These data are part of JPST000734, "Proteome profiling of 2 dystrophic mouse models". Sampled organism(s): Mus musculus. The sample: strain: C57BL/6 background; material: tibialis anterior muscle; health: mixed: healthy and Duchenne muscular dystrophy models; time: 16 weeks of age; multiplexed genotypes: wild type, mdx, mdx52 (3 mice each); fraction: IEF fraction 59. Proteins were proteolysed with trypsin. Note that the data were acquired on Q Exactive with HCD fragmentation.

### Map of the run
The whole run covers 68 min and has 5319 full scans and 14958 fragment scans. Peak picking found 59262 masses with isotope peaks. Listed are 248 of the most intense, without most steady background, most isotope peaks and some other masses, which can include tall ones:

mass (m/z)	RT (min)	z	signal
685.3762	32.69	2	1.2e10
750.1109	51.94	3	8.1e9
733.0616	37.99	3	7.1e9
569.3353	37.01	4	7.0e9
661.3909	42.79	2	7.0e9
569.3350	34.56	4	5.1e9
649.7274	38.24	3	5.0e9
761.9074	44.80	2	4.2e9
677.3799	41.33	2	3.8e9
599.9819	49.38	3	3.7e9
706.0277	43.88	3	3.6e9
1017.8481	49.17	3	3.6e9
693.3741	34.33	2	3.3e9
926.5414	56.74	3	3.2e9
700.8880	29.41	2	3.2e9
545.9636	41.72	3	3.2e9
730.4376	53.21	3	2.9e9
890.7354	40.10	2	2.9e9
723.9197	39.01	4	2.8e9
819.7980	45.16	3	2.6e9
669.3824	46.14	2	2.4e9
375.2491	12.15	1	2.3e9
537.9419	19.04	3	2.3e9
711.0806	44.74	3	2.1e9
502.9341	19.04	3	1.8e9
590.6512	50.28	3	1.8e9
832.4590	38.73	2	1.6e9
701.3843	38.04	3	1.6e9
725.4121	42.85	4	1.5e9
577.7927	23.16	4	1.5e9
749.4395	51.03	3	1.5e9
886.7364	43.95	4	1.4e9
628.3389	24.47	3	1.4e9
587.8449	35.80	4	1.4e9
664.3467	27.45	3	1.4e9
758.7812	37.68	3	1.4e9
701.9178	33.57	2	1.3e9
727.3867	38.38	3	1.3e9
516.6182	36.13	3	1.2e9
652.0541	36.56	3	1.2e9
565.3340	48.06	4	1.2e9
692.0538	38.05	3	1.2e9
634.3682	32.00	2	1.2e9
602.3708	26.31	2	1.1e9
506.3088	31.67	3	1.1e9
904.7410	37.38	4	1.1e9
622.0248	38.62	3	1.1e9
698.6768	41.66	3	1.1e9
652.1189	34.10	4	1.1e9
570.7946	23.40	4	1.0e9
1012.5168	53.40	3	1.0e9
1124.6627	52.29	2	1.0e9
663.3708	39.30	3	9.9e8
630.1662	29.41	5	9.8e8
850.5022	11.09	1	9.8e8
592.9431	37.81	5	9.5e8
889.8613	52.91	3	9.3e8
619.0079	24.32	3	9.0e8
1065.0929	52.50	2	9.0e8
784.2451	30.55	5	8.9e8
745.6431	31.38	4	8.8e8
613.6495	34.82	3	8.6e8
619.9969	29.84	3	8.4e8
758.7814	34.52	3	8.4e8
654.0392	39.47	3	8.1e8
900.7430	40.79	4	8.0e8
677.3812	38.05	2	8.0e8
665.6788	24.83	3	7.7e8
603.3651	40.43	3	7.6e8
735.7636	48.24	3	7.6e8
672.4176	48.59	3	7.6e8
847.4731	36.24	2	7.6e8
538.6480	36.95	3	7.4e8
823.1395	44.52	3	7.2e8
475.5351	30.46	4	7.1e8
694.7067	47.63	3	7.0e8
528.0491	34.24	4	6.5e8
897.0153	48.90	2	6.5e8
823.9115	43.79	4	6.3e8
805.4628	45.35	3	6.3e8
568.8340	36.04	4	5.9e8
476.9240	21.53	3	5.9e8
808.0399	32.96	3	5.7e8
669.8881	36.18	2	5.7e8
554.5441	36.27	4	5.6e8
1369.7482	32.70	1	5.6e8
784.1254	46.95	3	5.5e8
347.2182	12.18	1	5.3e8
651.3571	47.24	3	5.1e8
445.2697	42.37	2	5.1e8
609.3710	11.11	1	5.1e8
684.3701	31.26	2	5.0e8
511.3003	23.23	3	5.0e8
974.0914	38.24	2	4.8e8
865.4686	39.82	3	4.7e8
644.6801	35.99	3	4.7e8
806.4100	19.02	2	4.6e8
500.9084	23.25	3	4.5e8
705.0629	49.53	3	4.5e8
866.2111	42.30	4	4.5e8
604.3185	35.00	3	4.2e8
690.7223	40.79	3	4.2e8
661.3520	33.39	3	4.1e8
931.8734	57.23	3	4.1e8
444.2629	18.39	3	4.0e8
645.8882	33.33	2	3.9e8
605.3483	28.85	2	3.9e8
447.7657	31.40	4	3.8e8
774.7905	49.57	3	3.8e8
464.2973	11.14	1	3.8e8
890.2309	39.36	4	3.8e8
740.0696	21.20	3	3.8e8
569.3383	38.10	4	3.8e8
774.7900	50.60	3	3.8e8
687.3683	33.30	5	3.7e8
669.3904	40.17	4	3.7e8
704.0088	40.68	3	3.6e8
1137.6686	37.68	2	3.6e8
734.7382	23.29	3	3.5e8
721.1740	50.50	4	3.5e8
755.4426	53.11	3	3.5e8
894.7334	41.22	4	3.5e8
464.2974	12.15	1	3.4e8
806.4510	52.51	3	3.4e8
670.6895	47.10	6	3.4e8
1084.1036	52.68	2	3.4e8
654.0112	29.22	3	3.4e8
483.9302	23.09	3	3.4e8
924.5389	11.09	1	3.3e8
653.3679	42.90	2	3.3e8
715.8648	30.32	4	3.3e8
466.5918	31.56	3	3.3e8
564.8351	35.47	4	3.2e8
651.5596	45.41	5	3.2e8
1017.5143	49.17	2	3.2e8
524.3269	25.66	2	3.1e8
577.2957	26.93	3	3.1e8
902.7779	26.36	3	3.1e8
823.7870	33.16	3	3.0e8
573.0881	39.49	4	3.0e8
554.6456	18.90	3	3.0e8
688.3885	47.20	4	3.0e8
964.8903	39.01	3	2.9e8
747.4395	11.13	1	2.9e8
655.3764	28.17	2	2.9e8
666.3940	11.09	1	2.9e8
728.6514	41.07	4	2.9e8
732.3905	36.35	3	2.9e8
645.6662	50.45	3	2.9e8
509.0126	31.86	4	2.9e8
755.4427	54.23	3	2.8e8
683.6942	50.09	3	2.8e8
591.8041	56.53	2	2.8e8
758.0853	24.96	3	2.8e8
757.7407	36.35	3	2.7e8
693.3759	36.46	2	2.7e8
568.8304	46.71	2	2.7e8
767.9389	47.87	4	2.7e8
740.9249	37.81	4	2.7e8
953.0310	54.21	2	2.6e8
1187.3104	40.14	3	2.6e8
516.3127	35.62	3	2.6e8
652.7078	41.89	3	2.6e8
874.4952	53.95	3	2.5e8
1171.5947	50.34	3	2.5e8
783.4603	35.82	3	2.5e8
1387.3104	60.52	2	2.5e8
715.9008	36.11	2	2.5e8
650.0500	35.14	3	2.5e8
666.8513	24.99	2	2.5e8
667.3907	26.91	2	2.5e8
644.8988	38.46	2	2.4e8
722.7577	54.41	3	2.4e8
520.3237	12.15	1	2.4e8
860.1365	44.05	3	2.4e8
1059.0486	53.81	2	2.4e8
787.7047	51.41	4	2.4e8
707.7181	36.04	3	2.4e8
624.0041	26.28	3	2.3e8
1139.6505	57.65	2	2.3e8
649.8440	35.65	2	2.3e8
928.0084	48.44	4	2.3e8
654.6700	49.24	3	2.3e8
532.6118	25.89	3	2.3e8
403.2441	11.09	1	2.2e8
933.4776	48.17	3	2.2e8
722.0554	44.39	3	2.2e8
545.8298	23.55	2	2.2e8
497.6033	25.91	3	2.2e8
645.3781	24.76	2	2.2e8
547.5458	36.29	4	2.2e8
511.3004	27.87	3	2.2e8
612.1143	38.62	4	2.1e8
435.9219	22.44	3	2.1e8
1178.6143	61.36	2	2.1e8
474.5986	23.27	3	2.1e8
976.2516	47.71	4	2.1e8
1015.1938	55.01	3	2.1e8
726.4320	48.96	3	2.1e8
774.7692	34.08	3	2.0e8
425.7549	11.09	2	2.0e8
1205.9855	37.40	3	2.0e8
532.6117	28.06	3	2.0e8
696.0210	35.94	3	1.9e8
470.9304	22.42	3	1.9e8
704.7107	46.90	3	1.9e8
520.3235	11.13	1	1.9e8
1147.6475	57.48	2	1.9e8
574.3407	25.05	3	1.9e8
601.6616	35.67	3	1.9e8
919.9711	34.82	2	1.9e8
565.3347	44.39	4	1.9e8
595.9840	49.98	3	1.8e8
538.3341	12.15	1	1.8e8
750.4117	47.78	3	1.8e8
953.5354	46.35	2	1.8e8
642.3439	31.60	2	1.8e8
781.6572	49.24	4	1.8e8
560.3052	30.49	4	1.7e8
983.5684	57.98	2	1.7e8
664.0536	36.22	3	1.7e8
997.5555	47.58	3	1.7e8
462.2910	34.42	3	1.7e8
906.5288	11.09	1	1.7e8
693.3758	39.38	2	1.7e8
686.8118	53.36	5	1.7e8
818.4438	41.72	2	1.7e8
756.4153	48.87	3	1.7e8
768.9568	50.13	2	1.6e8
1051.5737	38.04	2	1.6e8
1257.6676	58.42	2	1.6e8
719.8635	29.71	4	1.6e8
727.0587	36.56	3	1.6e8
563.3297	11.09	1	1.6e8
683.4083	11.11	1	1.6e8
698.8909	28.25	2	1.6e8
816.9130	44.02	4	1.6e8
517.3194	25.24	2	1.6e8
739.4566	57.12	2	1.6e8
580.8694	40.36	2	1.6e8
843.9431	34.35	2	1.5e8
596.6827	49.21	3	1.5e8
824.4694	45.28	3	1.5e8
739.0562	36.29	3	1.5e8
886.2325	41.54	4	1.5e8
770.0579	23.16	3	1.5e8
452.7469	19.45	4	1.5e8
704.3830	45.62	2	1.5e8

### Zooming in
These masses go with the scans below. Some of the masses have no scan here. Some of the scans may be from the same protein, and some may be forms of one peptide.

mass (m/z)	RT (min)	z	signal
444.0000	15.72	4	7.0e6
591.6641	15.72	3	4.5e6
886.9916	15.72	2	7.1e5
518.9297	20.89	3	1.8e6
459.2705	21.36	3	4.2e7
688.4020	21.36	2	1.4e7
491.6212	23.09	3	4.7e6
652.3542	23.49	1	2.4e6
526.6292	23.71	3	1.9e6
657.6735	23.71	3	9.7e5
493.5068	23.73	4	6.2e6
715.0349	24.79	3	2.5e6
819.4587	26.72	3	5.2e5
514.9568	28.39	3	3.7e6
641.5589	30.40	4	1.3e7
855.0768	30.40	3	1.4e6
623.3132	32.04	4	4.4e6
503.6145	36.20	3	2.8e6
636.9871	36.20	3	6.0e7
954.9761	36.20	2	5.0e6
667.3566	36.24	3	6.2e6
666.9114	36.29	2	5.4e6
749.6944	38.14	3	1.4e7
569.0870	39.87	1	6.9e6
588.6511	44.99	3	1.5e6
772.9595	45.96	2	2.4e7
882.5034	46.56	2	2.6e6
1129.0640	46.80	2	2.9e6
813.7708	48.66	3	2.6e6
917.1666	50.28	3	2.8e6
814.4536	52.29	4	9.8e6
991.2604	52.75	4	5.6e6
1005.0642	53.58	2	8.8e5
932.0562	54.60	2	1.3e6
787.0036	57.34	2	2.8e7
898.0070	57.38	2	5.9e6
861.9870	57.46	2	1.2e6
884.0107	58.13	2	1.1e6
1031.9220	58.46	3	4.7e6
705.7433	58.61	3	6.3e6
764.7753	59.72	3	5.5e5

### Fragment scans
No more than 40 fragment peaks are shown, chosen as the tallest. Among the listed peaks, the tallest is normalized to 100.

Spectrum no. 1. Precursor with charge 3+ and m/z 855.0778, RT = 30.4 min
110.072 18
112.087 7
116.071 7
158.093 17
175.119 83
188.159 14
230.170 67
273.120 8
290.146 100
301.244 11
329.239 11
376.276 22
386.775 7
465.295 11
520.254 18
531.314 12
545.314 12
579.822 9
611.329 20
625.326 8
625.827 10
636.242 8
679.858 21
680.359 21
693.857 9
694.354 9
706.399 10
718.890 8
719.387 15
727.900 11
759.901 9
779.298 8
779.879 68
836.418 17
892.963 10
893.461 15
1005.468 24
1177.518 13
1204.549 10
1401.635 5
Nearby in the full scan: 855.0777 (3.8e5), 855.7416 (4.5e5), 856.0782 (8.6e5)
Candidate: [TMT6plex]-VNK[TMT6plex]EC[Carbamidomethyl]C[Carbamidomethyl]HGDLLE[Methyl]C[Carbamidomethyl]ADDR 90%
From: Albumin (Alb, P07724)
Peak identities: 290.146 y2+, 175.119 y1+, 779.879 b9++, 230.170 intact tag, 1005.468 y8+, 110.072 immonium H, 836.418 b10++, 158.093 y1-NH3+, 893.461 b11++ iso1, 1177.518 y10+, 545.314 b5++, 465.295 b4++, 329.239 b1+, 301.244 a1+, 892.963 b11++, 625.827 b6++ iso1, 694.354 b7++ iso1, 693.857 b7++, 636.242 y5+, 273.120 y2-NH3+, 625.326 b6++, 779.298 y6+, 112.087 immonium R-NH3

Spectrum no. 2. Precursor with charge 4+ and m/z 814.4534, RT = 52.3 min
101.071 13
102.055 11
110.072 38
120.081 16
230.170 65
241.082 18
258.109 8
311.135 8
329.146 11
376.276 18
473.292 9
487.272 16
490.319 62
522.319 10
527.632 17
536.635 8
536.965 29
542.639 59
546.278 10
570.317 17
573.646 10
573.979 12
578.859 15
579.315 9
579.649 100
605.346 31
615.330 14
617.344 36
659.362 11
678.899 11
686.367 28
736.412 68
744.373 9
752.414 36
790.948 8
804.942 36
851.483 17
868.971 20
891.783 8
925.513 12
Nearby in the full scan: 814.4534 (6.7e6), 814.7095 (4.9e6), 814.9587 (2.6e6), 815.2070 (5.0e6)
Candidate: no confident match

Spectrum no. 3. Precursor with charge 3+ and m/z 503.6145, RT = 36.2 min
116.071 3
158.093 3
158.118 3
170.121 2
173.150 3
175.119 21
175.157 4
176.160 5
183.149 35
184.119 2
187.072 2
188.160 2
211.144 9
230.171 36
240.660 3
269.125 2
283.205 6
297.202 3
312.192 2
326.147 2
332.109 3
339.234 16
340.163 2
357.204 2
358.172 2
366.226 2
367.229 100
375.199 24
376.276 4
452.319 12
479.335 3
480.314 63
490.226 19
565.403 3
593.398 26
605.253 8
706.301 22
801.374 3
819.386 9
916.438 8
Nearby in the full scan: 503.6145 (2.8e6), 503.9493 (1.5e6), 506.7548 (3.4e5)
Candidate: [TMT6plex]-HILPLTDDAER 99%
From: Integrin beta-6 (Itgb6, Q9Z0T9)
Peak identities: 367.229 b1+, 480.314 b2+, 230.171 intact tag, 183.149 int LP-CO, 593.398 b3+, 375.199 y3+, 706.301 y6+, 175.119 y1+, 490.226 y4+, 339.234 a1+, 452.319 a2+, 819.386 y7+, 211.144 int LP, 605.253 y5+, 916.438 y8+, 158.093 y1-NH3+, 332.109 int TDD, 565.403 a3+, 297.202 b3++, 240.660 b2++, 801.374 y7-H2O+, 312.192 int PLT, 187.072 int DA, 358.172 y3-NH3+, 184.119 b1++

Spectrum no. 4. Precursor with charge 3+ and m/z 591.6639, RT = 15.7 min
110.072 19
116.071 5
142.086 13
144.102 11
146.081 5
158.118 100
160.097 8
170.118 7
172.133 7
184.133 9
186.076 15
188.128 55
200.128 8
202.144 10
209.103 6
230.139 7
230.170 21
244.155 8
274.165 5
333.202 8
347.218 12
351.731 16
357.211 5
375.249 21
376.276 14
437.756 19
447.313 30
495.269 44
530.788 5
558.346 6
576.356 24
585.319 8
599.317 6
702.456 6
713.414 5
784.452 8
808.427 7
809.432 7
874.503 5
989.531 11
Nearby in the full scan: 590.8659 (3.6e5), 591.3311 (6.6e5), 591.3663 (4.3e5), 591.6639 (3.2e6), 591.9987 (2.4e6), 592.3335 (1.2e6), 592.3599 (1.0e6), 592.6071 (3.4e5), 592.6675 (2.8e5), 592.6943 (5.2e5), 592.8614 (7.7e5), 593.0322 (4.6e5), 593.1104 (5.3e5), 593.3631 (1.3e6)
Candidate: [TMT6plex]-K[TMT6plex]DGDDAHEAK[TMT6plex] 99%
From: Integrin alpha-6 (Itga6, Q61739)
Peak identities: 495.269 b5++, 447.313 y2+, 576.356 y3+, 230.170 intact tag, 437.756 b4++, 110.072 immonium H, 351.731 b2++, 376.276 y1+, 989.531 b5+, 784.452 y5+, 702.456 b2+, 599.317 b7++, 558.346 y3-H2O+, 357.211 y4++, 530.788 b6++, 874.503 b4+, 713.414 y4+

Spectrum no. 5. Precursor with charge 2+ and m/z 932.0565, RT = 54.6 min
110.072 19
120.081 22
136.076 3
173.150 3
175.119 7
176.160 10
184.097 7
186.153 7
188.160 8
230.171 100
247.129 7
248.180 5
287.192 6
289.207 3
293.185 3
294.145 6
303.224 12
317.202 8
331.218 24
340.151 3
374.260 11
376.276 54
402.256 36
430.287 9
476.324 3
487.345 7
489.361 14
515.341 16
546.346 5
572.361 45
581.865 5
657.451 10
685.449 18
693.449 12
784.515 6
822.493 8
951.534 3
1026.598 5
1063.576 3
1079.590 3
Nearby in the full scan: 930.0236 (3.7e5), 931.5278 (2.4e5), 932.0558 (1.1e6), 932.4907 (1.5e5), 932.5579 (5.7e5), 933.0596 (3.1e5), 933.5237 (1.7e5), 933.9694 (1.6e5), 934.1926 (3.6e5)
Candidate: [TMT6plex]-TALGIVQEEGFLK[TMT6plex] 99%
From: Mitochondrial uncoupling protein 4 (Slc25a27, Q9D6D0)
Peak identities: 230.171 intact tag, 376.276 y1+, 572.361 b4+, 402.256 b2+, 331.218 b1+, 120.081 immonium F, 685.449 b5+, 515.341 b3+, 489.361 y2+, 303.224 a1+, 693.449 y4+, 374.260 a2+, 657.451 a5+, 822.493 y5+, 487.345 a3+, 784.515 b6+, 1079.590 y7+, 951.534 y6+

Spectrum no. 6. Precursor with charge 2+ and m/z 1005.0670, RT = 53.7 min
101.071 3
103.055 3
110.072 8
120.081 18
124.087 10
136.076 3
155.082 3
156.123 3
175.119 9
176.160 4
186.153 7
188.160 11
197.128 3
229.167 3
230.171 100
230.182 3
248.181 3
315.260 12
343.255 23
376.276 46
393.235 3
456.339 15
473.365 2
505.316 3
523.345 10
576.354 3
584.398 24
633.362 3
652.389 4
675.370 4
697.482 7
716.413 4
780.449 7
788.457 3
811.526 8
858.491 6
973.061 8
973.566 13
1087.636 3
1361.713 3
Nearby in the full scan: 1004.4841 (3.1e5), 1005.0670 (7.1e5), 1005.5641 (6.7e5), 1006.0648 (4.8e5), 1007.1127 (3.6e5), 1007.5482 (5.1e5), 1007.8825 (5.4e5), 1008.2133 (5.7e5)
Candidate: [TMT6plex]-ILQLNFEAAM[Oxidation]QEK[TMT6plex] 99%
From: Dedicator of cytokinesis protein 9 (Dock9, Q8BIK4)
Peak identities: 230.171 intact tag, 376.276 y1+, 584.398 b3+, 343.255 b1+, 120.081 immonium F, 456.339 b2+, 973.566 p-CH4SO++ iso1, 315.260 a1+, 973.061 p-CH4SO++, 811.526 b5+, 697.482 b4+, 858.491 y6-CH4SO+, 716.413 y4-CH4SO+, 1087.636 b7+, 505.316 y2+, 101.071 immonium Q

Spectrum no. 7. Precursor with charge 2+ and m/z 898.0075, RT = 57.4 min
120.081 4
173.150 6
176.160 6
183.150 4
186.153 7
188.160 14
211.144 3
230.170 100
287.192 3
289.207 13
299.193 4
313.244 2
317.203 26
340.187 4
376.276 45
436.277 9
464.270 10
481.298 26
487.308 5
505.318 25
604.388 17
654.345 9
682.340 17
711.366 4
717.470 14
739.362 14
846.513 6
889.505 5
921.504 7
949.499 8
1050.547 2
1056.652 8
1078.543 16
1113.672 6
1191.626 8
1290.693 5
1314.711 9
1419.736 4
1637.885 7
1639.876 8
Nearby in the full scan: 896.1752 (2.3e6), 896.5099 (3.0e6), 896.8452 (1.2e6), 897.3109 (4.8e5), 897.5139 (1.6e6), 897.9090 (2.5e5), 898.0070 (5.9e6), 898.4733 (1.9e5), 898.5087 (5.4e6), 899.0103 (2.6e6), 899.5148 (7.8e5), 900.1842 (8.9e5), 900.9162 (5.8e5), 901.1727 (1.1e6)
Candidate: [TMT6plex]-SFW[Dioxidation]GPLELVEK[TMT6plex] 90%
From: Isoform 2 of Protein RUFY3 (Rufy3, Q9D394-2) (or a close relative)
Peak identities: 230.170 intact tag, 376.276 y1+, 317.203 b1+, 505.318 y2+, 682.340 b3+, 604.388 y3+, 1078.543 b7+, 739.362 b4+, 717.470 y4+, 289.207 a1+, 464.270 b2+, 654.345 a3+, 1314.711 y9-NH3+, 436.277 a2+, 1191.626 b8+, 1056.652 y7+, 949.499 b6+, 921.504 a6+, 1113.672 y8+, 846.513 y5+, 487.308 y2-H2O+, 1290.693 b9+, 340.187 int PLE, 120.081 immonium F, 1419.736 b10+, 183.150 int PL-CO, 711.366 a4+, 211.144 int PL, 1050.547 a7+

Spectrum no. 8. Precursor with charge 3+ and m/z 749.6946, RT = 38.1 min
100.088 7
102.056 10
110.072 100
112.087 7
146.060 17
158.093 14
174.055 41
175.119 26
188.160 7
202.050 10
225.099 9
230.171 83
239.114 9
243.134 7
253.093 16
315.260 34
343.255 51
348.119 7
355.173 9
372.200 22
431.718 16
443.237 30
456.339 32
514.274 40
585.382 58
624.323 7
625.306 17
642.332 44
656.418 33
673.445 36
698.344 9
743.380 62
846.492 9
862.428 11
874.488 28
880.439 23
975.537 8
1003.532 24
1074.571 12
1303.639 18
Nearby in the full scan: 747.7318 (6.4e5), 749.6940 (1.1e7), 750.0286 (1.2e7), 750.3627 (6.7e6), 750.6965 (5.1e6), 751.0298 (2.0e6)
Candidate: [TMT6plex]-ILEAW[Dioxidation]EANDHTQAAGGM[Oxidation]R 80% or [TMT6plex]-ILEAW[Dioxidation]EANDH[Oxidation]TQAAGGMR 10%
From: Serine/threonine-protein phosphatase 6 regulatory subunit 2 (Ppp6r2, Q8R3Q2)
Peak identities for the leading candidate: 110.072 immonium H, 230.171 intact tag, 743.380 y8-CH4SO+, 585.382 b3+, 343.255 b1+, 642.332 y7-CH4SO+, 514.274 y6-CH4SO+, 315.260 a1+, 656.418 b4+, 456.339 b2+, 443.237 y5-CH4SO+, 874.488 b5+, 175.119 y1+, 1003.532 b6+, 880.439 y9-CH4SO+, 372.200 y4-CH4SO+, 1303.639 b9+, 253.093 int DH, 158.093 y1-NH3+, 1074.571 b7+, 102.056 immonium E, 225.099 int DH-CO, 239.114 int HT, 846.492 a5+, 975.537 a6+, 112.087 immonium R-NH3, 348.119 int W[Dioxidation]E, 243.134 int LE

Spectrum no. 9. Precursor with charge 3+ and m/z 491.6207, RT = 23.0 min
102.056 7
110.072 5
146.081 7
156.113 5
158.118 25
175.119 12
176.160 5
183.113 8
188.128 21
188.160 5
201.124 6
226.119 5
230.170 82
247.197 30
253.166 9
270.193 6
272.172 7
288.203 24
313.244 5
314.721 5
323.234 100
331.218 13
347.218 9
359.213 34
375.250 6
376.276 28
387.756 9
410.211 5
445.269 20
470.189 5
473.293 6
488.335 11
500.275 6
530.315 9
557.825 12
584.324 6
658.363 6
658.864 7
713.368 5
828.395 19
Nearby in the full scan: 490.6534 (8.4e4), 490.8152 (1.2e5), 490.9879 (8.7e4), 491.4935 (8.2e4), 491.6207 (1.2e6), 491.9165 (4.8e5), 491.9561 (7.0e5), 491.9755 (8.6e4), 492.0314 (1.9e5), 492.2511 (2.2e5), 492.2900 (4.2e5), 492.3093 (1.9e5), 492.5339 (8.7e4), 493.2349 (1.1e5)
Candidate: [TMT6plex]-EPQEDLRK[TMT6plex] 98%
From: Immunoglobulin-like and fibronectin type III domain-containing protein 1 (Igfn1, Q3KNY0)
Peak identities: 323.234 y3++, 230.170 intact tag, 359.213 b1+, 376.276 y1+, 445.269 y5++, 828.395 b5+, 331.218 a1+, 557.825 y7++, 102.056 immonium E, 270.193 int LR, 584.324 b3+, 226.119 int PQ, 470.189 int PQED, 713.368 b4+, 314.721 y3-NH3++

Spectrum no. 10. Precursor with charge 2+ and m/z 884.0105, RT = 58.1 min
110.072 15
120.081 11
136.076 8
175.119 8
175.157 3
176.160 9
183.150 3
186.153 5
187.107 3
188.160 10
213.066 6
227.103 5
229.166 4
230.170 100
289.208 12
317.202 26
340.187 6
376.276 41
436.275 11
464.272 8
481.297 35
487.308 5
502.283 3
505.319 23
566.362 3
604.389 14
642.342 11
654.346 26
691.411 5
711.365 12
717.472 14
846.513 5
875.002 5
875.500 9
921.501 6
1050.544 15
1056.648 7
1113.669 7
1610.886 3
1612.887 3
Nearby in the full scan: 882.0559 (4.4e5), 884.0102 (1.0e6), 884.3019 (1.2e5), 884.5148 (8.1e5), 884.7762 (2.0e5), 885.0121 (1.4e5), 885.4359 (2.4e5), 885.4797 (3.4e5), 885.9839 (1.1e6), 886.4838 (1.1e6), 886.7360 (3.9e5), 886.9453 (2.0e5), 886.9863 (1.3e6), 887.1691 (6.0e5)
Against scan 7, this peptide measures about 27.99 Da lighter. Shared peaks include that scan's b2+, y1+, y2+, y3+, y4+, y5+, y7+ and y8+. Shifted by that mass: that scan's b3+ to 654.346, b4+ to 711.365, b6+ to 921.501, b7+ to 1050.544.
Candidate: [TMT6plex]-SFW[Trp->Kynurenin]GPLELVEK[TMT6plex] 90%
From: Isoform 2 of Protein RUFY3 (Rufy3, Q9D394-2) (or a close relative)
Peak identities: 230.170 intact tag, 376.276 y1+, 317.202 b1+, 654.346 b3+, 505.319 y2+, 1050.544 b7+, 717.472 y4+, 604.389 y3+, 711.365 b4+, 289.208 a1+, 120.081 immonium F, 436.275 a2+, 875.500 p-NH3++, 464.272 b2+, 1056.648 y7+, 1113.669 y8+, 921.501 b6+, 340.187 int PLE, 846.513 y5+, 875.002 p-H2O++, 487.308 y2-H2O+

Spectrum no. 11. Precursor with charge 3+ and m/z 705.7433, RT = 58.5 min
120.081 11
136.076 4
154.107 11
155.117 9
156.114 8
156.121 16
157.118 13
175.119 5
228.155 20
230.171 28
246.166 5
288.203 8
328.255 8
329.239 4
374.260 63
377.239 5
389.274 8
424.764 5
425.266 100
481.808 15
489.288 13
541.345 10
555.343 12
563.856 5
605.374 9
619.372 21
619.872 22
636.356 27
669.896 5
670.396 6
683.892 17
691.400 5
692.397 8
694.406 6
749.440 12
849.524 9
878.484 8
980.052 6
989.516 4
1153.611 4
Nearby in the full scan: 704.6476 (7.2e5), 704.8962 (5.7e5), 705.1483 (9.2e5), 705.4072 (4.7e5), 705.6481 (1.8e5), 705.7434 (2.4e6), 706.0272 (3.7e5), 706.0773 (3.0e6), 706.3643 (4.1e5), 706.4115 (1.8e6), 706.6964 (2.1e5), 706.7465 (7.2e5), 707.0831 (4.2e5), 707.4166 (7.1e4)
Candidate: [TMT6plex]-FK[TMT6plex]DIFQEIYD[Dehydrated]K[TMT6plex] 90%
From: Isocitrate dehydrogenase [NADP] cytoplasmic (Idh1, O88844)
Peak identities: 425.266 b3++, 230.171 intact tag, 636.356 y3+, 619.872 b6++ iso1, 619.372 b6++, 683.892 b7++, 481.808 b4++, 555.343 b5++, 749.440 y4+, 120.081 immonium F, 849.524 b3+, 878.484 y5+, 377.239 b1+, 136.076 immonium Y, 989.516 y6-NH3+, 1153.611 y7+

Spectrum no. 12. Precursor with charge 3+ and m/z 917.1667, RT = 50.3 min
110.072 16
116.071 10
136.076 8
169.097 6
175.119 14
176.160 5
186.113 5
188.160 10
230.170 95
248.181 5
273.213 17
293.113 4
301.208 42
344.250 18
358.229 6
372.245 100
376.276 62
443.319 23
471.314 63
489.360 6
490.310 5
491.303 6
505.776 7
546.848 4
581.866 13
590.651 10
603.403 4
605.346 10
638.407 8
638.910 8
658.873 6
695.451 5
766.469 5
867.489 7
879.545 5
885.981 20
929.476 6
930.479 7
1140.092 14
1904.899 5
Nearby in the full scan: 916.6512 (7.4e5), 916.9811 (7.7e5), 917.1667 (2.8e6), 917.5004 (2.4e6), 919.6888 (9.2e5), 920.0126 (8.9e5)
Candidate: [TMT6plex]-AAVPSGASTGIYEALE[Methyl]LRDNDK[TMT6plex] 25% or [TMT6plex]-AAVPSGASTGIYEALELRD[Methyl]NDK[TMT6plex] 5%
From: Alpha-enolase (Eno1, P17182), if the peptide is right
Peak identities for the leading candidate: 372.245 b2+, 230.170 intact tag, 471.314 b3+, 376.276 y1+, 301.208 b1+, 443.319 a3+, 344.250 a2+, 273.213 a1+, 1140.092 y19++, 605.346 y3+, 136.076 immonium Y, 491.303 y2+, 658.873 y9++, 293.113 int YE

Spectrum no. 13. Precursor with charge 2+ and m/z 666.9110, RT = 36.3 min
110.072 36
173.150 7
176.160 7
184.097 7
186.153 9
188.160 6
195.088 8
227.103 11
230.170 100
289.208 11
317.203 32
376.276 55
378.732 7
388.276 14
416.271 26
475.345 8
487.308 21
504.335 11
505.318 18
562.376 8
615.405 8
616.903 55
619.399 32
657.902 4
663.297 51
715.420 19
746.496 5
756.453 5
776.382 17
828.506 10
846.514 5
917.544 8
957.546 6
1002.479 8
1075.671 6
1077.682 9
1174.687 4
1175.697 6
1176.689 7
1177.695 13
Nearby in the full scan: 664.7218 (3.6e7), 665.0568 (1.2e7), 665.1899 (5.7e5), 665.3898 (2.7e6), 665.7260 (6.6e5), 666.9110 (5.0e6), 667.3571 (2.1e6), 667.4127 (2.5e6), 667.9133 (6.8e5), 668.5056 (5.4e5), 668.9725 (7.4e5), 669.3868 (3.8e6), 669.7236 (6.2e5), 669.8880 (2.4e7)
Candidate: [TMT6plex]-SVALLDEK[TMT6plex] 98%
From: Nuclear pore membrane glycoprotein 210-like (Nup210l, Q9D2F7)
Peak identities: 230.170 intact tag, 376.276 y1+, 317.203 b1+, 416.271 b2+, 487.308 b3+, 715.420 y4-H2O+, 505.318 y2+, 388.276 a2+, 289.208 a1+, 828.506 b6+, 917.544 y6+, 957.546 b7+, 846.514 y5+, 657.902 p-H2O++
Further peaks fit a co-eluting peptide: [TMT6plex]-TC[Carbamidomethyl]GDIPELEHGSVK[TMT6plex]/3 at m/z 667.36, with 475.345 y2+, 562.376 y3+, 619.399 y4+, 663.297 b4+, 756.453 y5+, 776.382 b5+, 1002.479 b7+

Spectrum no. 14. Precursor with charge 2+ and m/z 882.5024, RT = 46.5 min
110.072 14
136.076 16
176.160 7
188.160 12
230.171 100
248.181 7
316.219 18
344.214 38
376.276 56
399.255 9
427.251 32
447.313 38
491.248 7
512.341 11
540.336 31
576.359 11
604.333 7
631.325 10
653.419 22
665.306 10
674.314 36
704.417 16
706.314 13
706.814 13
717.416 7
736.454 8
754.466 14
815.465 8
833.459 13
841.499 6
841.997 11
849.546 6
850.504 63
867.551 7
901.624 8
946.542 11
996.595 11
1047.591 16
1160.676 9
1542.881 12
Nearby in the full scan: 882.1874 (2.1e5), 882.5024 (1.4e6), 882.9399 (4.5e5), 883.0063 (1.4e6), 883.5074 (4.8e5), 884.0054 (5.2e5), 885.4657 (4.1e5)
Candidate: [TMT6plex]-NM[Oxidation]LLTLEQEAK[TMT6plex] 99%
From: Large ribosomal subunit protein uL29m (Mrpl47, Q8K2Y7)
Peak identities: 230.171 intact tag, 850.504 p-CH4SO++, 376.276 y1+, 344.214 b1+, 447.313 y2+, 427.251 b2-CH4SO+, 540.336 b3-CH4SO+, 653.419 b4-CH4SO+, 316.219 a1+, 704.417 y4+, 1047.591 y7+, 754.466 b5-CH4SO+, 833.459 y5+, 946.542 y6+, 576.359 y3+, 996.595 b7-CH4SO+, 1160.676 y8+, 491.248 b2+, 604.333 b3+, 867.551 b6-CH4SO+, 717.416 b4+

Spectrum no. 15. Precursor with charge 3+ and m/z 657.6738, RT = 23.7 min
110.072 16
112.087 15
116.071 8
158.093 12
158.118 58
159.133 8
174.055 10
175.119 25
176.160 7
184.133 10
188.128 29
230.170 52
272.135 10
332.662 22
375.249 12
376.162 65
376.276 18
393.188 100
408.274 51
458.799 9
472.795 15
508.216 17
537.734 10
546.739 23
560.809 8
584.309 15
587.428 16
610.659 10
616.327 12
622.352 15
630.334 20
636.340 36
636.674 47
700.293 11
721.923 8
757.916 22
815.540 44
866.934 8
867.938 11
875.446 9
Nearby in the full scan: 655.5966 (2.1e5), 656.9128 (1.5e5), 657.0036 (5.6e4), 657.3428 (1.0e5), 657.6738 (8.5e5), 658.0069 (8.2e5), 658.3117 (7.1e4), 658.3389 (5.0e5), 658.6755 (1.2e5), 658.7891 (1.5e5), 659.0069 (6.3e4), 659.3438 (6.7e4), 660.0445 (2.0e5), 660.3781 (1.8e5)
Candidate: [TMT6plex]-K[TMT6plex]LDEM[Oxidation]TDRDW[Dioxidation]R 90%
From: Probable ATP-dependent RNA helicase DDX23 (Ddx23, D3Z0M9)
Peak identities: 393.188 y2+, 376.162 y2-NH3+, 230.170 intact tag, 408.274 b3++, 636.674 p-CH4SO+++ iso1, 815.540 b3+, 636.340 p-CH4SO+++, 175.119 y1+, 332.662 y4++, 508.216 y3+, 587.428 b1+, 472.795 b4++, 112.087 immonium R-NH3, 158.093 y1-NH3+, 272.135 int DR

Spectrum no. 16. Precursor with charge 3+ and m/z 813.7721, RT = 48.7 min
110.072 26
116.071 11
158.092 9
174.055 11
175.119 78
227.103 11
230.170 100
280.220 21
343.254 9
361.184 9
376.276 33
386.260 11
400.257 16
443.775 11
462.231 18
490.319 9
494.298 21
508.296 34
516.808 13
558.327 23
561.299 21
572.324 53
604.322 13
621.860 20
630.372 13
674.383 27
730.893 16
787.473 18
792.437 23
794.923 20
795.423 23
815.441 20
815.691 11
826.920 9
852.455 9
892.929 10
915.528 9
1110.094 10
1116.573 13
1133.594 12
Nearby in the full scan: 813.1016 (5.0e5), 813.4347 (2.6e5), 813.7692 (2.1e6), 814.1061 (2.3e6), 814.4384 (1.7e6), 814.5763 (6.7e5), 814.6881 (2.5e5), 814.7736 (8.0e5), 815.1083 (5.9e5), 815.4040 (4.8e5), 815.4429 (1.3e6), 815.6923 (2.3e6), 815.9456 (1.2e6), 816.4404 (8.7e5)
Candidate: [TMT6plex]-K[TMT6plex]M[Oxidation]ESEQVW[Dioxidation]QLLVTADR 90%
From: Immunoglobulin-like and fibronectin type III domain-containing protein 1 (Igfn1, Q3KNY0)
Peak identities: 230.170 intact tag, 175.119 y1+, 674.383 y6+, 792.437 p-CH4SO+++, 561.299 y5+, 462.231 y4+, 787.473 y7+, 1116.573 y9-NH3+, 604.322 b6++, 1133.594 y9+, 915.528 y8+, 158.092 y1-NH3+, 826.920 b9++, 361.184 y3+

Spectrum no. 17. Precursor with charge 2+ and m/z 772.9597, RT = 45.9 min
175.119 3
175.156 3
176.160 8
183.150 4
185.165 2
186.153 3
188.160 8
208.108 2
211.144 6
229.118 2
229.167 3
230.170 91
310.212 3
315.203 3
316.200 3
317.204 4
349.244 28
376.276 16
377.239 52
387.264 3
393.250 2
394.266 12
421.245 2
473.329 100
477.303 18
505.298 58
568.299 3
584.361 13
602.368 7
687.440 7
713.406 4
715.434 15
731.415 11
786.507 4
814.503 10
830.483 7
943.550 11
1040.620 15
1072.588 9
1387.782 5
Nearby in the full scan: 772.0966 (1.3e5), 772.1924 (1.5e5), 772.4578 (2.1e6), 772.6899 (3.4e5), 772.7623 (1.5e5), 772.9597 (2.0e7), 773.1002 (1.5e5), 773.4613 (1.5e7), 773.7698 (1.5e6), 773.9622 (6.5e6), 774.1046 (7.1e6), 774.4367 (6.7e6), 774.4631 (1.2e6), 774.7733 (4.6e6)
Candidate: [TMT6plex]-FQPLVEEPK[TMT6plex] 99%
From: Albumin (Alb, P07724)
Peak identities: 473.329 y2+, 230.170 intact tag, 505.298 b2+, 377.239 b1+, 349.244 a1+, 477.303 a2+, 376.276 y1+, 715.434 b4+, 1040.620 y7+, 584.361 y3-H2O+, 943.550 b6+, 731.415 y4+, 814.503 b5+, 1072.588 b7+, 687.440 a4+, 830.483 y5+, 602.368 y3+, 211.144 int PL, 713.406 y4-H2O+, 786.507 a5+, 183.150 int PL-CO, 310.212 int PLV, 568.299 int PLVEE, 229.118 int VE

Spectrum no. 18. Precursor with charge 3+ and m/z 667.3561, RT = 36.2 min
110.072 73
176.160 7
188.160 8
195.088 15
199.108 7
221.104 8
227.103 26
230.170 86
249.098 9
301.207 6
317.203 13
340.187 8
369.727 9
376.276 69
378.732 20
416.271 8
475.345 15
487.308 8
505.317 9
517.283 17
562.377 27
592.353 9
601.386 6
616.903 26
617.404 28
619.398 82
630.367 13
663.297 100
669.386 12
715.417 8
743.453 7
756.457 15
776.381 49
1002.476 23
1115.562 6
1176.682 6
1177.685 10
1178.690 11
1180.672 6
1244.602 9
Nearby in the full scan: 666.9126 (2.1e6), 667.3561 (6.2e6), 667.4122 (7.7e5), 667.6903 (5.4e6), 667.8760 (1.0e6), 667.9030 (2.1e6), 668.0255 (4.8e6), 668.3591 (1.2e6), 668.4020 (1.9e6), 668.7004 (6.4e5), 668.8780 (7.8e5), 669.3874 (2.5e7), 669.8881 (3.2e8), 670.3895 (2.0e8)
Candidate: [TMT6plex]-TC[Carbamidomethyl]GDIPELEHGSVK[TMT6plex] 99%
From: Complement factor H-related protein C (Cfhr4, Q0KHD3)
Peak identities: 663.297 b4+, 230.170 intact tag, 619.398 y4+, 110.072 immonium H, 376.276 y1+, 776.381 b5+, 562.377 y3+, 227.103 int PE, 1002.476 b7+, 378.732 y5++, 756.457 y5+, 475.345 y2+, 195.088 int HG, 669.386 y10++, 1244.602 b9+, 369.727 y5-H2O++, 340.187 int IPE, 199.108 int PE-CO, 1115.562 b8+, 601.386 y4-H2O+

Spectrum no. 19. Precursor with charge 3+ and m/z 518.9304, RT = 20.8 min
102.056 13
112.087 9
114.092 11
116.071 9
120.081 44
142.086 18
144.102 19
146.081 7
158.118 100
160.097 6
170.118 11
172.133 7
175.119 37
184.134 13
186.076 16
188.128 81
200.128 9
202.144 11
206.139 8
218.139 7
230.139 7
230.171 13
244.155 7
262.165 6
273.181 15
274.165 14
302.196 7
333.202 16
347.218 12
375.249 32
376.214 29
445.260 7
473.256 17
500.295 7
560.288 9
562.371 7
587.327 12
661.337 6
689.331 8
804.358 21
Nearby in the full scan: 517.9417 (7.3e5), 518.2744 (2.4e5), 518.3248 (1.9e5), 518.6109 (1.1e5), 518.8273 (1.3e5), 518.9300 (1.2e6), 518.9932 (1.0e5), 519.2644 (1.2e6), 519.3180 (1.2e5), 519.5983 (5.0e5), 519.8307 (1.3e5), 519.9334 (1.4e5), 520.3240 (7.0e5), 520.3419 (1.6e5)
Candidate: [TMT6plex]-GGESEDFSSVRR 90%
From: Acyl-CoA-binding domain-containing protein 5 (Acbd5, Q5XG73)
Peak identities: 120.081 immonium F, 175.119 y1+, 376.214 y6++, 804.358 b6+, 473.256 b3+, 230.171 intact tag, 102.056 immonium E, 587.327 y5-NH3+, 560.288 b4+, 112.087 immonium R-NH3, 689.331 b5+, 445.260 a3+, 500.295 y4-NH3+, 661.337 a5+

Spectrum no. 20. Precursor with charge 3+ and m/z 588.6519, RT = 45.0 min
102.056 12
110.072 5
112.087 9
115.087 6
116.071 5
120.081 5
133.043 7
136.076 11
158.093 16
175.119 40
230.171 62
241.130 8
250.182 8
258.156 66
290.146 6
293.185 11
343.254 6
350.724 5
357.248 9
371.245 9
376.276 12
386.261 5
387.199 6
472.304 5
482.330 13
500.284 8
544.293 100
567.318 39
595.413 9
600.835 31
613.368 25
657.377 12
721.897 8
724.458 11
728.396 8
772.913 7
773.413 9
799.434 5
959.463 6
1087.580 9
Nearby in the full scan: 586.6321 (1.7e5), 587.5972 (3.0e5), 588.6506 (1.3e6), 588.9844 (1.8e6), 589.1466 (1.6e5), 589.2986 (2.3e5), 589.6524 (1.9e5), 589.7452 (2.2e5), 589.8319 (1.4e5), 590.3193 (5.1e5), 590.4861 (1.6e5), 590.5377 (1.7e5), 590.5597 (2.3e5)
Candidate: [TMT6plex]-LRLEC[Carbamidomethyl]ADLLEM[Oxidation]R 99%
From: Aspartate--tRNA ligase, mitochondrial (Dars2, Q8BIP0)
Peak identities: 544.293 b7++, 258.156 y2-CH4SO+, 230.171 intact tag, 175.119 y1+, 567.318 p-CH4SO+++, 600.835 b8++, 613.368 y5-CH4SO+, 158.093 y1-NH3+, 482.330 b2-NH3+, 102.056 immonium E, 657.377 b9++, 724.458 b4-NH3+, 595.413 b3-NH3+, 112.087 immonium R-NH3, 1087.580 b7+, 371.245 b4++, 721.897 b10++, 500.284 y4-CH4SO+, 728.396 y6-CH4SO+, 250.182 b2++, 133.043 immonium C(cam), 959.463 y8-CH4SO+, 387.199 y3-CH4SO+, 343.254 b1+, 799.434 y7-CH4SO+

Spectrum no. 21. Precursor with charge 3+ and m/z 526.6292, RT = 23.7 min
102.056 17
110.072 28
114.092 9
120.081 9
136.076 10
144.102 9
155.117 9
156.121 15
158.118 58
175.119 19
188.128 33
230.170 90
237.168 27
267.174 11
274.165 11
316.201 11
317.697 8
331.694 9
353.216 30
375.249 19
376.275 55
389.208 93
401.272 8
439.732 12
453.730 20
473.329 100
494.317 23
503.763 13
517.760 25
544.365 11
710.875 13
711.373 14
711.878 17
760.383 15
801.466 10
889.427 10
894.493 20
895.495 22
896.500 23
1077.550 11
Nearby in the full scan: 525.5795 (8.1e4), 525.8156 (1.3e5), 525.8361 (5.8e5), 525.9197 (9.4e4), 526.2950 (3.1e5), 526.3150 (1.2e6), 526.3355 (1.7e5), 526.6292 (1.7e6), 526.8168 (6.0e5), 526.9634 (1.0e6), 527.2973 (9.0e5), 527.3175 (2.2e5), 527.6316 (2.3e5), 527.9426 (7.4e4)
Candidate: [TMT6plex]-FREDEQAPK[TMT6plex] 99%
From: Protein CASC3 (Casc3, Q8K3W3)
Peak identities: 473.329 y2+, 389.208 b4++, 230.170 intact tag, 376.275 y1+, 237.168 y2++, 517.760 b6++, 453.730 b5++, 102.056 immonium E, 760.383 b4-NH3+, 544.365 y3+, 267.174 b2++, 889.427 b5-NH3+, 801.466 y5+, 120.081 immonium F, 331.694 b3++

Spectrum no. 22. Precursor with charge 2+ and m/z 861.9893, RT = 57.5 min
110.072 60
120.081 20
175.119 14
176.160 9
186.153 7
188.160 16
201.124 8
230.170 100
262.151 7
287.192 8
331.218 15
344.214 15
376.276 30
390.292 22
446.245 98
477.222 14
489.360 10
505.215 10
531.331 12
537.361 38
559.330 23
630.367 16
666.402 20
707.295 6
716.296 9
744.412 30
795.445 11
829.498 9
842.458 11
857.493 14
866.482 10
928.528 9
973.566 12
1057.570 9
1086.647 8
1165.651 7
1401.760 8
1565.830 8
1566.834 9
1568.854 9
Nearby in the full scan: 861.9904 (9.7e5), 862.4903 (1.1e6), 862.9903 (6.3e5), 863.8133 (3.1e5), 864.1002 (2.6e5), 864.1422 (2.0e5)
Candidate: no peptide assigned

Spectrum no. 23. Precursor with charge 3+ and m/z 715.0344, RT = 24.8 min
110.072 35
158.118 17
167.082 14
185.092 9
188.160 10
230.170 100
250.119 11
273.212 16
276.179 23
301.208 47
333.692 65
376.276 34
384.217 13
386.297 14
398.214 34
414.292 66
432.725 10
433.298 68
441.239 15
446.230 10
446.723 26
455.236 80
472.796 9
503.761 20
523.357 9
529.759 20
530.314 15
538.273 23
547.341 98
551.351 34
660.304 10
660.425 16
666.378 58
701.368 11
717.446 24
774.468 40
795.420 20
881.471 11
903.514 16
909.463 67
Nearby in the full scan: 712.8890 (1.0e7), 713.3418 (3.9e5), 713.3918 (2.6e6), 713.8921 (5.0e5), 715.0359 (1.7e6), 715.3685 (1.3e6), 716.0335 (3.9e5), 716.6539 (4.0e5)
Candidate: [TMT6plex]-AIHDENPSM[Oxidation]EGGINGK[TMT6plex] 99%
From: DNA (cytosine-5)-methyltransferase 1 (Dnmt1, P13864)
Peak identities: 230.170 intact tag, 547.341 y3+, 455.236 b6++, 433.298 y2+, 909.463 b6+, 414.292 b2+, 333.692 b4++, 666.378 b4+, 301.208 b1+, 774.468 y6+, 110.072 immonium H, 551.351 b3+, 376.276 y1+, 398.214 b5++, 446.723 b6-NH3++, 717.446 y5+, 276.179 b3++, 538.273 b8-H2O++, 503.761 b7++, 795.420 b5+, 903.514 y7+, 660.425 y4+, 273.212 a1+, 530.314 y3-NH3+, 386.297 a2+, 167.082 int PS-H2O, 881.471 a6+, 446.230 b6-H2O++, 185.092 int PS, 523.357 a3+

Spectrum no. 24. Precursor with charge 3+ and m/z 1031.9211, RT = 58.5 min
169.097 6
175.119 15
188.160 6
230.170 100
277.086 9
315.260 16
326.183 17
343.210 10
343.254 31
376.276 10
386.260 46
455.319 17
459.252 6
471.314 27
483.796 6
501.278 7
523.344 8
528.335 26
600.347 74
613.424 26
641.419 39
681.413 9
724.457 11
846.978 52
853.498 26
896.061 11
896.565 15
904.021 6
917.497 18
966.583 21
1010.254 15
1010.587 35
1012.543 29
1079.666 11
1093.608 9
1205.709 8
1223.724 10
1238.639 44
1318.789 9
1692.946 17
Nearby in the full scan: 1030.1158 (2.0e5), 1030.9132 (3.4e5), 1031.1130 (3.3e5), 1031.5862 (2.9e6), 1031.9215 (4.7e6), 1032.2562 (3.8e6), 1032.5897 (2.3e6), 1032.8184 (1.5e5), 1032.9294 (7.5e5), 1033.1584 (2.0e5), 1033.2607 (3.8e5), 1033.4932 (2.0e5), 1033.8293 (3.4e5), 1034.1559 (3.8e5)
Candidate: [TMT6plex]-LQGIM[Oxidation]ELLGSIPK[TMT6plex]PEPVTDVSAPAR selected as M+1 99%
From: Intermembrane lipid transfer protein VPS13A (Vps13a, Q5H8C4)
Peak identities: 230.170 intact tag, 600.347 y6+, 846.978 y14++, 1238.639 y12+, 641.419 b4+, 1010.587 p-CH4SO+++ iso1, 343.254 b1+, 1012.543 y10+, 471.314 b2+, 613.424 a4+, 853.498 b6-CH4SO+, 528.335 b3+, 966.583 b7-CH4SO+, 917.497 b6+, 1692.946 y14+, 326.183 y3-NH3+, 455.319 int PK[TMT6plex], 315.260 a1+, 1010.254 p-CH4SO+++, 175.119 y1+, 724.457 b5-CH4SO+, 1079.666 b8-CH4SO+, 1223.724 b10-CH4SO+, 343.210 y3+, 277.086 int M[Oxidation]E, 681.413 int PK[TMT6plex]PE, 501.278 y5+, 169.097 int AP

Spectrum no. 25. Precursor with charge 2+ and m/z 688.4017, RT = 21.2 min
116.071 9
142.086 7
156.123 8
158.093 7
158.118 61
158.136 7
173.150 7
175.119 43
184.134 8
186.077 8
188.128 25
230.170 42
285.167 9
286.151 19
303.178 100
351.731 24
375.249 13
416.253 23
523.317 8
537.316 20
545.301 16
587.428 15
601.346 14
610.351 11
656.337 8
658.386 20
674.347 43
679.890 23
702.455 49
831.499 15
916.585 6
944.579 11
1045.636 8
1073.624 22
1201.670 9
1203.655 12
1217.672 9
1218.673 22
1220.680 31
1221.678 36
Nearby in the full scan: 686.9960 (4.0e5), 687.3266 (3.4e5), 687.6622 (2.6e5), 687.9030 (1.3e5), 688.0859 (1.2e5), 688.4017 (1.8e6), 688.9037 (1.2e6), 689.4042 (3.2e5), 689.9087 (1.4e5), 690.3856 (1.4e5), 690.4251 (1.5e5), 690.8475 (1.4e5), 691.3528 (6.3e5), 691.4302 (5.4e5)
Candidate: [TMT6plex]-K[TMT6plex]DELEQR 99%
From: Dystrobrevin alpha (Dtna, Q9D2N4) (or a close relative)
Peak identities: 303.178 y2+, 702.455 b2+, 674.347 y5+, 175.119 y1+, 230.170 intact tag, 679.890 p-NH3++, 1073.624 b5+, 537.316 b5++, 286.151 y2-NH3+, 545.301 y4+, 587.428 b1+, 831.499 b3+, 601.346 b6++, 944.579 b4+, 285.167 y2-H2O+, 1045.636 a5+, 656.337 y5-H2O+, 158.093 y1-NH3+, 916.585 a4+

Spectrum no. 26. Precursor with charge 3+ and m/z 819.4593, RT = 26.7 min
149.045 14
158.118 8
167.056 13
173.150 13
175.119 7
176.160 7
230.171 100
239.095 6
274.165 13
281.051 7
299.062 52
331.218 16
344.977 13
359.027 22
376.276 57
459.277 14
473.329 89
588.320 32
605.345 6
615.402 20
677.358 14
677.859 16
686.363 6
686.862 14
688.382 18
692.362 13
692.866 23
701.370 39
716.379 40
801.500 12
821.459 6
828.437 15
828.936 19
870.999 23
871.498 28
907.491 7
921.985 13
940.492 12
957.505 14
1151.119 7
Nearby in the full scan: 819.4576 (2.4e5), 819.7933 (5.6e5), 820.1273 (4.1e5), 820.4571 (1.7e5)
Candidate: [TMT6plex]-TQEQPPGSK[TMT6plex]EDSVAAPK[TMT6plex] 99%
From: Rho GTPase-activating protein 23 (Arhgap23, Q69ZH9)
Peak identities: 230.171 intact tag, 473.329 y2+, 376.276 y1+, 716.379 b4+, 588.320 b3+, 871.498 y13++ iso1, 870.999 y13++, 615.402 y4+, 828.936 b11++ iso1, 688.382 a4+, 331.218 b1+, 828.437 b11++, 459.277 b2+, 801.500 y6+

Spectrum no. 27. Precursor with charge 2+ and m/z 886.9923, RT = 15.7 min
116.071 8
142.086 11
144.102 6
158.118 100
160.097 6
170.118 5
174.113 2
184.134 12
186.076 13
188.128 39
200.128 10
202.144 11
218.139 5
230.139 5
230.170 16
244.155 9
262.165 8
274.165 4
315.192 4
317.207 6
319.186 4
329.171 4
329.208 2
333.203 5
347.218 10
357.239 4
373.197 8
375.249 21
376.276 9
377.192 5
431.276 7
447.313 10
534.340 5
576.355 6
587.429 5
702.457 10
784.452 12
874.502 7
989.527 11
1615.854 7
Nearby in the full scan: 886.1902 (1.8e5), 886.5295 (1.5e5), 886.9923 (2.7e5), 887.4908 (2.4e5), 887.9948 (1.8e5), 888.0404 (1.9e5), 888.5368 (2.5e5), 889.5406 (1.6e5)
Same neutral mass as scan 4, in a different charge state and at about the same time. The peaks in common include scan 4's b2+, b4+, b5+, y1+, y2+, y3+ and y5+.
Candidate: [TMT6plex]-K[TMT6plex]DGDDAHEAK[TMT6plex] 99%
From: Integrin alpha-6 (Itga6, Q61739)
Peak identities: 230.170 intact tag, 784.452 y5+, 989.527 b5+, 702.457 b2+, 447.313 y2+, 376.276 y1+, 874.502 b4+, 576.355 y3+, 587.429 b1+

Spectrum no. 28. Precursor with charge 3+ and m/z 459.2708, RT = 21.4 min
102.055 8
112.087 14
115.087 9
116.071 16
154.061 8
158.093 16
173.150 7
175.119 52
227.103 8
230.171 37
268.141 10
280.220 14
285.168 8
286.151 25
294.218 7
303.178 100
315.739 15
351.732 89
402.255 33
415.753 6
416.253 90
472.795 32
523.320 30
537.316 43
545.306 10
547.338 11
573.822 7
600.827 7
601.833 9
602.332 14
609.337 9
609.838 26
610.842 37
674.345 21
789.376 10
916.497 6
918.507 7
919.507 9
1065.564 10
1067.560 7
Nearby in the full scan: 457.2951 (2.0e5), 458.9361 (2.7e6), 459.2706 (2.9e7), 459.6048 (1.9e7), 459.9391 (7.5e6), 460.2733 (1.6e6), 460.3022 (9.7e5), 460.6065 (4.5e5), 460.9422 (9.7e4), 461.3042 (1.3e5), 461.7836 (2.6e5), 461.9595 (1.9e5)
The same neutral mass as scan 25, at another charge and at about the same time. Shared peaks include scan 25's b5++, y1+, y2+, y4+ and y5+.
Candidate: [TMT6plex]-K[TMT6plex]DELEQR 99%
From: Dystrobrevin alpha (Dtna, Q9D2N4) (or a close relative)
Peak identities: 303.178 y2+, 416.253 b3++, 351.732 b2++, 175.119 y1+, 537.316 b5++, 230.171 intact tag, 472.795 b4++, 286.151 y2-NH3+, 674.345 y5+, 158.093 y1-NH3+, 112.087 immonium R-NH3, 545.306 y4+, 789.376 y6+, 285.168 y2-H2O+, 102.055 immonium E, 294.218 b1++

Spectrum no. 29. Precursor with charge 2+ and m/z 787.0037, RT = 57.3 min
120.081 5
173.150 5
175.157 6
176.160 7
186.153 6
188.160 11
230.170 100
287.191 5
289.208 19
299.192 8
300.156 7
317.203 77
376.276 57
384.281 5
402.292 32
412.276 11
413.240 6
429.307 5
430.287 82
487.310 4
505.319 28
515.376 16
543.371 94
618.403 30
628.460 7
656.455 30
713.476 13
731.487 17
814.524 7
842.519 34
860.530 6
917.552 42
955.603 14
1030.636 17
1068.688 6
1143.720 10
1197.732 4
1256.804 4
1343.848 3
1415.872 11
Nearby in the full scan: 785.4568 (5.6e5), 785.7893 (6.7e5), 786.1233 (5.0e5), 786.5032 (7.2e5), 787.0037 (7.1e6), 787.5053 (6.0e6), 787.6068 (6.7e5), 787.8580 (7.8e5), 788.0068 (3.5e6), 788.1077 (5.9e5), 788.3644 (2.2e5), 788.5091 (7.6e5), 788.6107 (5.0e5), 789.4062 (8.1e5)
Candidate: [TMT6plex]-SILIGEILEK[TMT6plex] 99%
From: mRNA cap guanine-N(7) methyltransferase (Rnmt, Q9D0L8)
Peak identities: 230.170 intact tag, 543.371 b3+, 430.287 b2+, 317.203 b1+, 376.276 y1+, 917.552 y6+, 842.519 b6+, 402.292 a2+, 618.403 y3+, 656.455 b4+, 505.319 y2+, 289.208 a1+, 731.487 y4+, 1030.636 y7+, 515.376 a3+, 955.603 b7+, 713.476 b5+, 412.276 b2-H2O+, 1143.720 y8+, 814.524 a6+, 628.460 a4+, 300.156 int IGE, 1068.688 b8+, 860.530 y5+, 413.240 int LIGE, 1197.732 b9+, 487.310 y2-H2O+, 1256.804 y9+

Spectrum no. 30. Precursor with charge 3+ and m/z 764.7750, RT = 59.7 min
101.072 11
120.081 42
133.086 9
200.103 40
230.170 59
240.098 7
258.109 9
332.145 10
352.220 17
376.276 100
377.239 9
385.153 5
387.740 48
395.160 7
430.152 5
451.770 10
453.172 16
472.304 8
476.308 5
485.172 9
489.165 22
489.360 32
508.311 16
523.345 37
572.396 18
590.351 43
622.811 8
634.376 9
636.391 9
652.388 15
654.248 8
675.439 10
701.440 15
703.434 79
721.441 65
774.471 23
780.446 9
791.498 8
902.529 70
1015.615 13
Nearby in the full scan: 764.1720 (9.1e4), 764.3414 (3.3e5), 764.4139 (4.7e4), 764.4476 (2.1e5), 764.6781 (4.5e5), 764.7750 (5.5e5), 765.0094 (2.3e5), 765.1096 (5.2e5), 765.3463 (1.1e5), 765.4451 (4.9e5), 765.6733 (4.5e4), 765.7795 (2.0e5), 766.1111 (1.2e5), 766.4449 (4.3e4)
Candidate: [TMT6plex]-FVGGIAQIIAAQEEM[Oxidation]LK[TMT6plex] 99%
From: Talin 2 (Tln2, A0A1L1SQ51)
Peak identities: 376.276 y1+, 703.434 b5+, 902.529 b7+, 230.170 intact tag, 590.351 b4+, 120.081 immonium F, 200.103 int AQ, 489.360 y2+, 774.471 b6+, 572.396 y3-CH4SO+, 701.440 y4-CH4SO+, 1015.615 b8+, 101.072 immonium Q, 675.439 a5+, 377.239 b1+, 258.109 int QE, 636.391 y3+, 240.098 int QE-H2O, 476.308 b2+

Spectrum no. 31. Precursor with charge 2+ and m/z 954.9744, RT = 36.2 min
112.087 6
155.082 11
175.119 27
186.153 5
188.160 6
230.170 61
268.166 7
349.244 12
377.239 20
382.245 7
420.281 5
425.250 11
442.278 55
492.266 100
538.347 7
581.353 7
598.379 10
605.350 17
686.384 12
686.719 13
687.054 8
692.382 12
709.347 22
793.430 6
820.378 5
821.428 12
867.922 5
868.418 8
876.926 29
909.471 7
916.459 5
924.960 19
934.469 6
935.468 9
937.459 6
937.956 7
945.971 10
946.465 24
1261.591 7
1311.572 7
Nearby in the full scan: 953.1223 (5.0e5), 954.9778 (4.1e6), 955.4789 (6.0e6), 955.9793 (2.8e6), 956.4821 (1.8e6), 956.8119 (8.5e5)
Candidate: [TMT6plex]-FDLSENC[Carbamidomethyl]SERPGLR 99%
From: Dynactin subunit 1 (Dctn1, O08788)
Peak identities: 492.266 b2+, 230.170 intact tag, 442.278 y4+, 175.119 y1+, 946.465 p-NH3++, 709.347 y12++, 377.239 b1+, 605.350 b3+, 692.382 b4+, 349.244 a1+, 821.428 b5+, 425.250 y4-NH3+, 155.082 int PG, 598.379 y5+, 945.971 p-H2O++, 935.468 b6+, 868.418 b13++ iso1, 581.353 y5-NH3+, 1311.572 b9+, 268.166 int PGL, 793.430 a5+, 112.087 immonium R-NH3, 867.922 b13++

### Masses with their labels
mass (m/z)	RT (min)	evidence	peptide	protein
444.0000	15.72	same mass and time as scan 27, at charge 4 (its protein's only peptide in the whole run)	[TMT6plex]-K[TMT6plex]DGDDAHEAK[TMT6plex]	Itga6 (rests on one peptide)
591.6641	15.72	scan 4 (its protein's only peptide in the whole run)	[TMT6plex]-K[TMT6plex]DGDDAHEAK[TMT6plex]	Itga6 (rests on one peptide)
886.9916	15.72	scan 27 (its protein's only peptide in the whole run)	[TMT6plex]-K[TMT6plex]DGDDAHEAK[TMT6plex]	Itga6 (rests on one peptide)
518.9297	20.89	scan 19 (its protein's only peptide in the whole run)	[TMT6plex]-GGESEDFSSVRR	Acbd5 (rests on one peptide)
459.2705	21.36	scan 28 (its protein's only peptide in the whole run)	[TMT6plex]-K[TMT6plex]DELEQR	Dtna (or a close relative) (rests on one peptide)
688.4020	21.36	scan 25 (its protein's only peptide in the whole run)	[TMT6plex]-K[TMT6plex]DELEQR	Dtna (or a close relative) (rests on one peptide)
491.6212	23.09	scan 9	[TMT6plex]-EPQEDLRK[TMT6plex]	Igfn1
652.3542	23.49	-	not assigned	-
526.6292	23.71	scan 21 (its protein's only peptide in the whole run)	[TMT6plex]-FREDEQAPK[TMT6plex]	Casc3 (rests on one peptide)
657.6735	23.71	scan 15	[TMT6plex]-K[TMT6plex]LDEM[Oxidation]TDRDW[Dioxidation]R	Ddx23
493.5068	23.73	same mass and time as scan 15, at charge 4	[TMT6plex]-K[TMT6plex]LDEM[Oxidation]TDRDW[Dioxidation]R	Ddx23
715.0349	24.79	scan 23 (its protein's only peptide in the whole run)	[TMT6plex]-AIHDENPSM[Oxidation]EGGINGK[TMT6plex]	Dnmt1 (rests on one peptide)
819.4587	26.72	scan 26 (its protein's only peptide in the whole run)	[TMT6plex]-TQEQPPGSK[TMT6plex]EDSVAAPK[TMT6plex]	Arhgap23 (rests on one peptide)
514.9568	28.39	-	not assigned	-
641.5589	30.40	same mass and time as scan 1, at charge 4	[TMT6plex]-VNK[TMT6plex]EC[Carbamidomethyl]C[Carbamidomethyl]HGDLLE[Methyl]C[Carbamidomethyl]ADDR	Alb
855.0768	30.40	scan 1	[TMT6plex]-VNK[TMT6plex]EC[Carbamidomethyl]C[Carbamidomethyl]HGDLLE[Methyl]C[Carbamidomethyl]ADDR	Alb
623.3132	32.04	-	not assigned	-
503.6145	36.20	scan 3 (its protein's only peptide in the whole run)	[TMT6plex]-HILPLTDDAER	Itgb6 (rests on one peptide)
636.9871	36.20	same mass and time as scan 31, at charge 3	[TMT6plex]-FDLSENC[Carbamidomethyl]SERPGLR	Dctn1
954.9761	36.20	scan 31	[TMT6plex]-FDLSENC[Carbamidomethyl]SERPGLR	Dctn1
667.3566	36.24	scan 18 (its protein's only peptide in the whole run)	[TMT6plex]-TC[Carbamidomethyl]GDIPELEHGSVK[TMT6plex]	Cfhr4 (rests on one peptide)
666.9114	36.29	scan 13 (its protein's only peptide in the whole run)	[TMT6plex]-SVALLDEK[TMT6plex]	Nup210l (rests on one peptide)
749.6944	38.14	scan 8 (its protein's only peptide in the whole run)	[TMT6plex]-ILEAW[Dioxidation]EANDHTQAAGGM[Oxidation]R (site uncertain)	Ppp6r2 (rests on one peptide)
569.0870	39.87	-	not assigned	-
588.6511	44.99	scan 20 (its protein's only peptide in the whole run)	[TMT6plex]-LRLEC[Carbamidomethyl]ADLLEM[Oxidation]R	Dars2 (rests on one peptide)
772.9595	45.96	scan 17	[TMT6plex]-FQPLVEEPK[TMT6plex]	Alb
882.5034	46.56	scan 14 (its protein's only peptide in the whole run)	[TMT6plex]-NM[Oxidation]LLTLEQEAK[TMT6plex]	Mrpl47 (rests on one peptide)
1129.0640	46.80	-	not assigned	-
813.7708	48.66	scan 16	[TMT6plex]-K[TMT6plex]M[Oxidation]ESEQVW[Dioxidation]QLLVTADR	Igfn1
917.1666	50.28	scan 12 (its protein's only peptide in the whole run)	[TMT6plex]-AAVPSGASTGIYEALE[Methyl]LRDNDK[TMT6plex] (only a guess)	Eno1, if the peptide is right (rests on one peptide)
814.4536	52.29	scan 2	not assigned	-
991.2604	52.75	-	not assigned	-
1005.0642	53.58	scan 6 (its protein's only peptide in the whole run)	[TMT6plex]-ILQLNFEAAM[Oxidation]QEK[TMT6plex]	Dock9 (rests on one peptide)
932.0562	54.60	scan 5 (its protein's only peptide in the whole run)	[TMT6plex]-TALGIVQEEGFLK[TMT6plex]	Slc25a27 (rests on one peptide)
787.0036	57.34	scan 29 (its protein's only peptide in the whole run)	[TMT6plex]-SILIGEILEK[TMT6plex]	Rnmt (rests on one peptide)
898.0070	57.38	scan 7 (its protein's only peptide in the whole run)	[TMT6plex]-SFW[Dioxidation]GPLELVEK[TMT6plex]	Rufy3 (or a close relative) (rests on one peptide)
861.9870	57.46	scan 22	not assigned	-
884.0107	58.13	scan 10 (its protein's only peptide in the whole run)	[TMT6plex]-SFW[Trp->Kynurenin]GPLELVEK[TMT6plex]	Rufy3 (or a close relative) (rests on one peptide)
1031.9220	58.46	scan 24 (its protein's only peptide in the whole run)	[TMT6plex]-LQGIM[Oxidation]ELLGSIPK[TMT6plex]PEPVTDVSAPAR selected as M+1	Vps13a (rests on one peptide)
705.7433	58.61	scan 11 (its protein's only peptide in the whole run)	[TMT6plex]-FK[TMT6plex]DIFQEIYD[Dehydrated]K[TMT6plex]	Idh1 (rests on one peptide)
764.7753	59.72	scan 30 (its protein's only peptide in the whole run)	[TMT6plex]-FVGGIAQIIAAQEEM[Oxidation]LK[TMT6plex]	Tln2 (rests on one peptide)

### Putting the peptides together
- Scans 1 and 17: 2 peptides of Albumin (Alb, P07724). These scans cover residues 265-281 and 401-409 of its 608 residues.
- Scans 9 and 16: 2 peptides of Immunoglobulin-like and fibronectin type III domain-containing protein 1 (Igfn1, Q3KNY0). These scans cover residues 292-299 and 320-335 of its 2849 residues.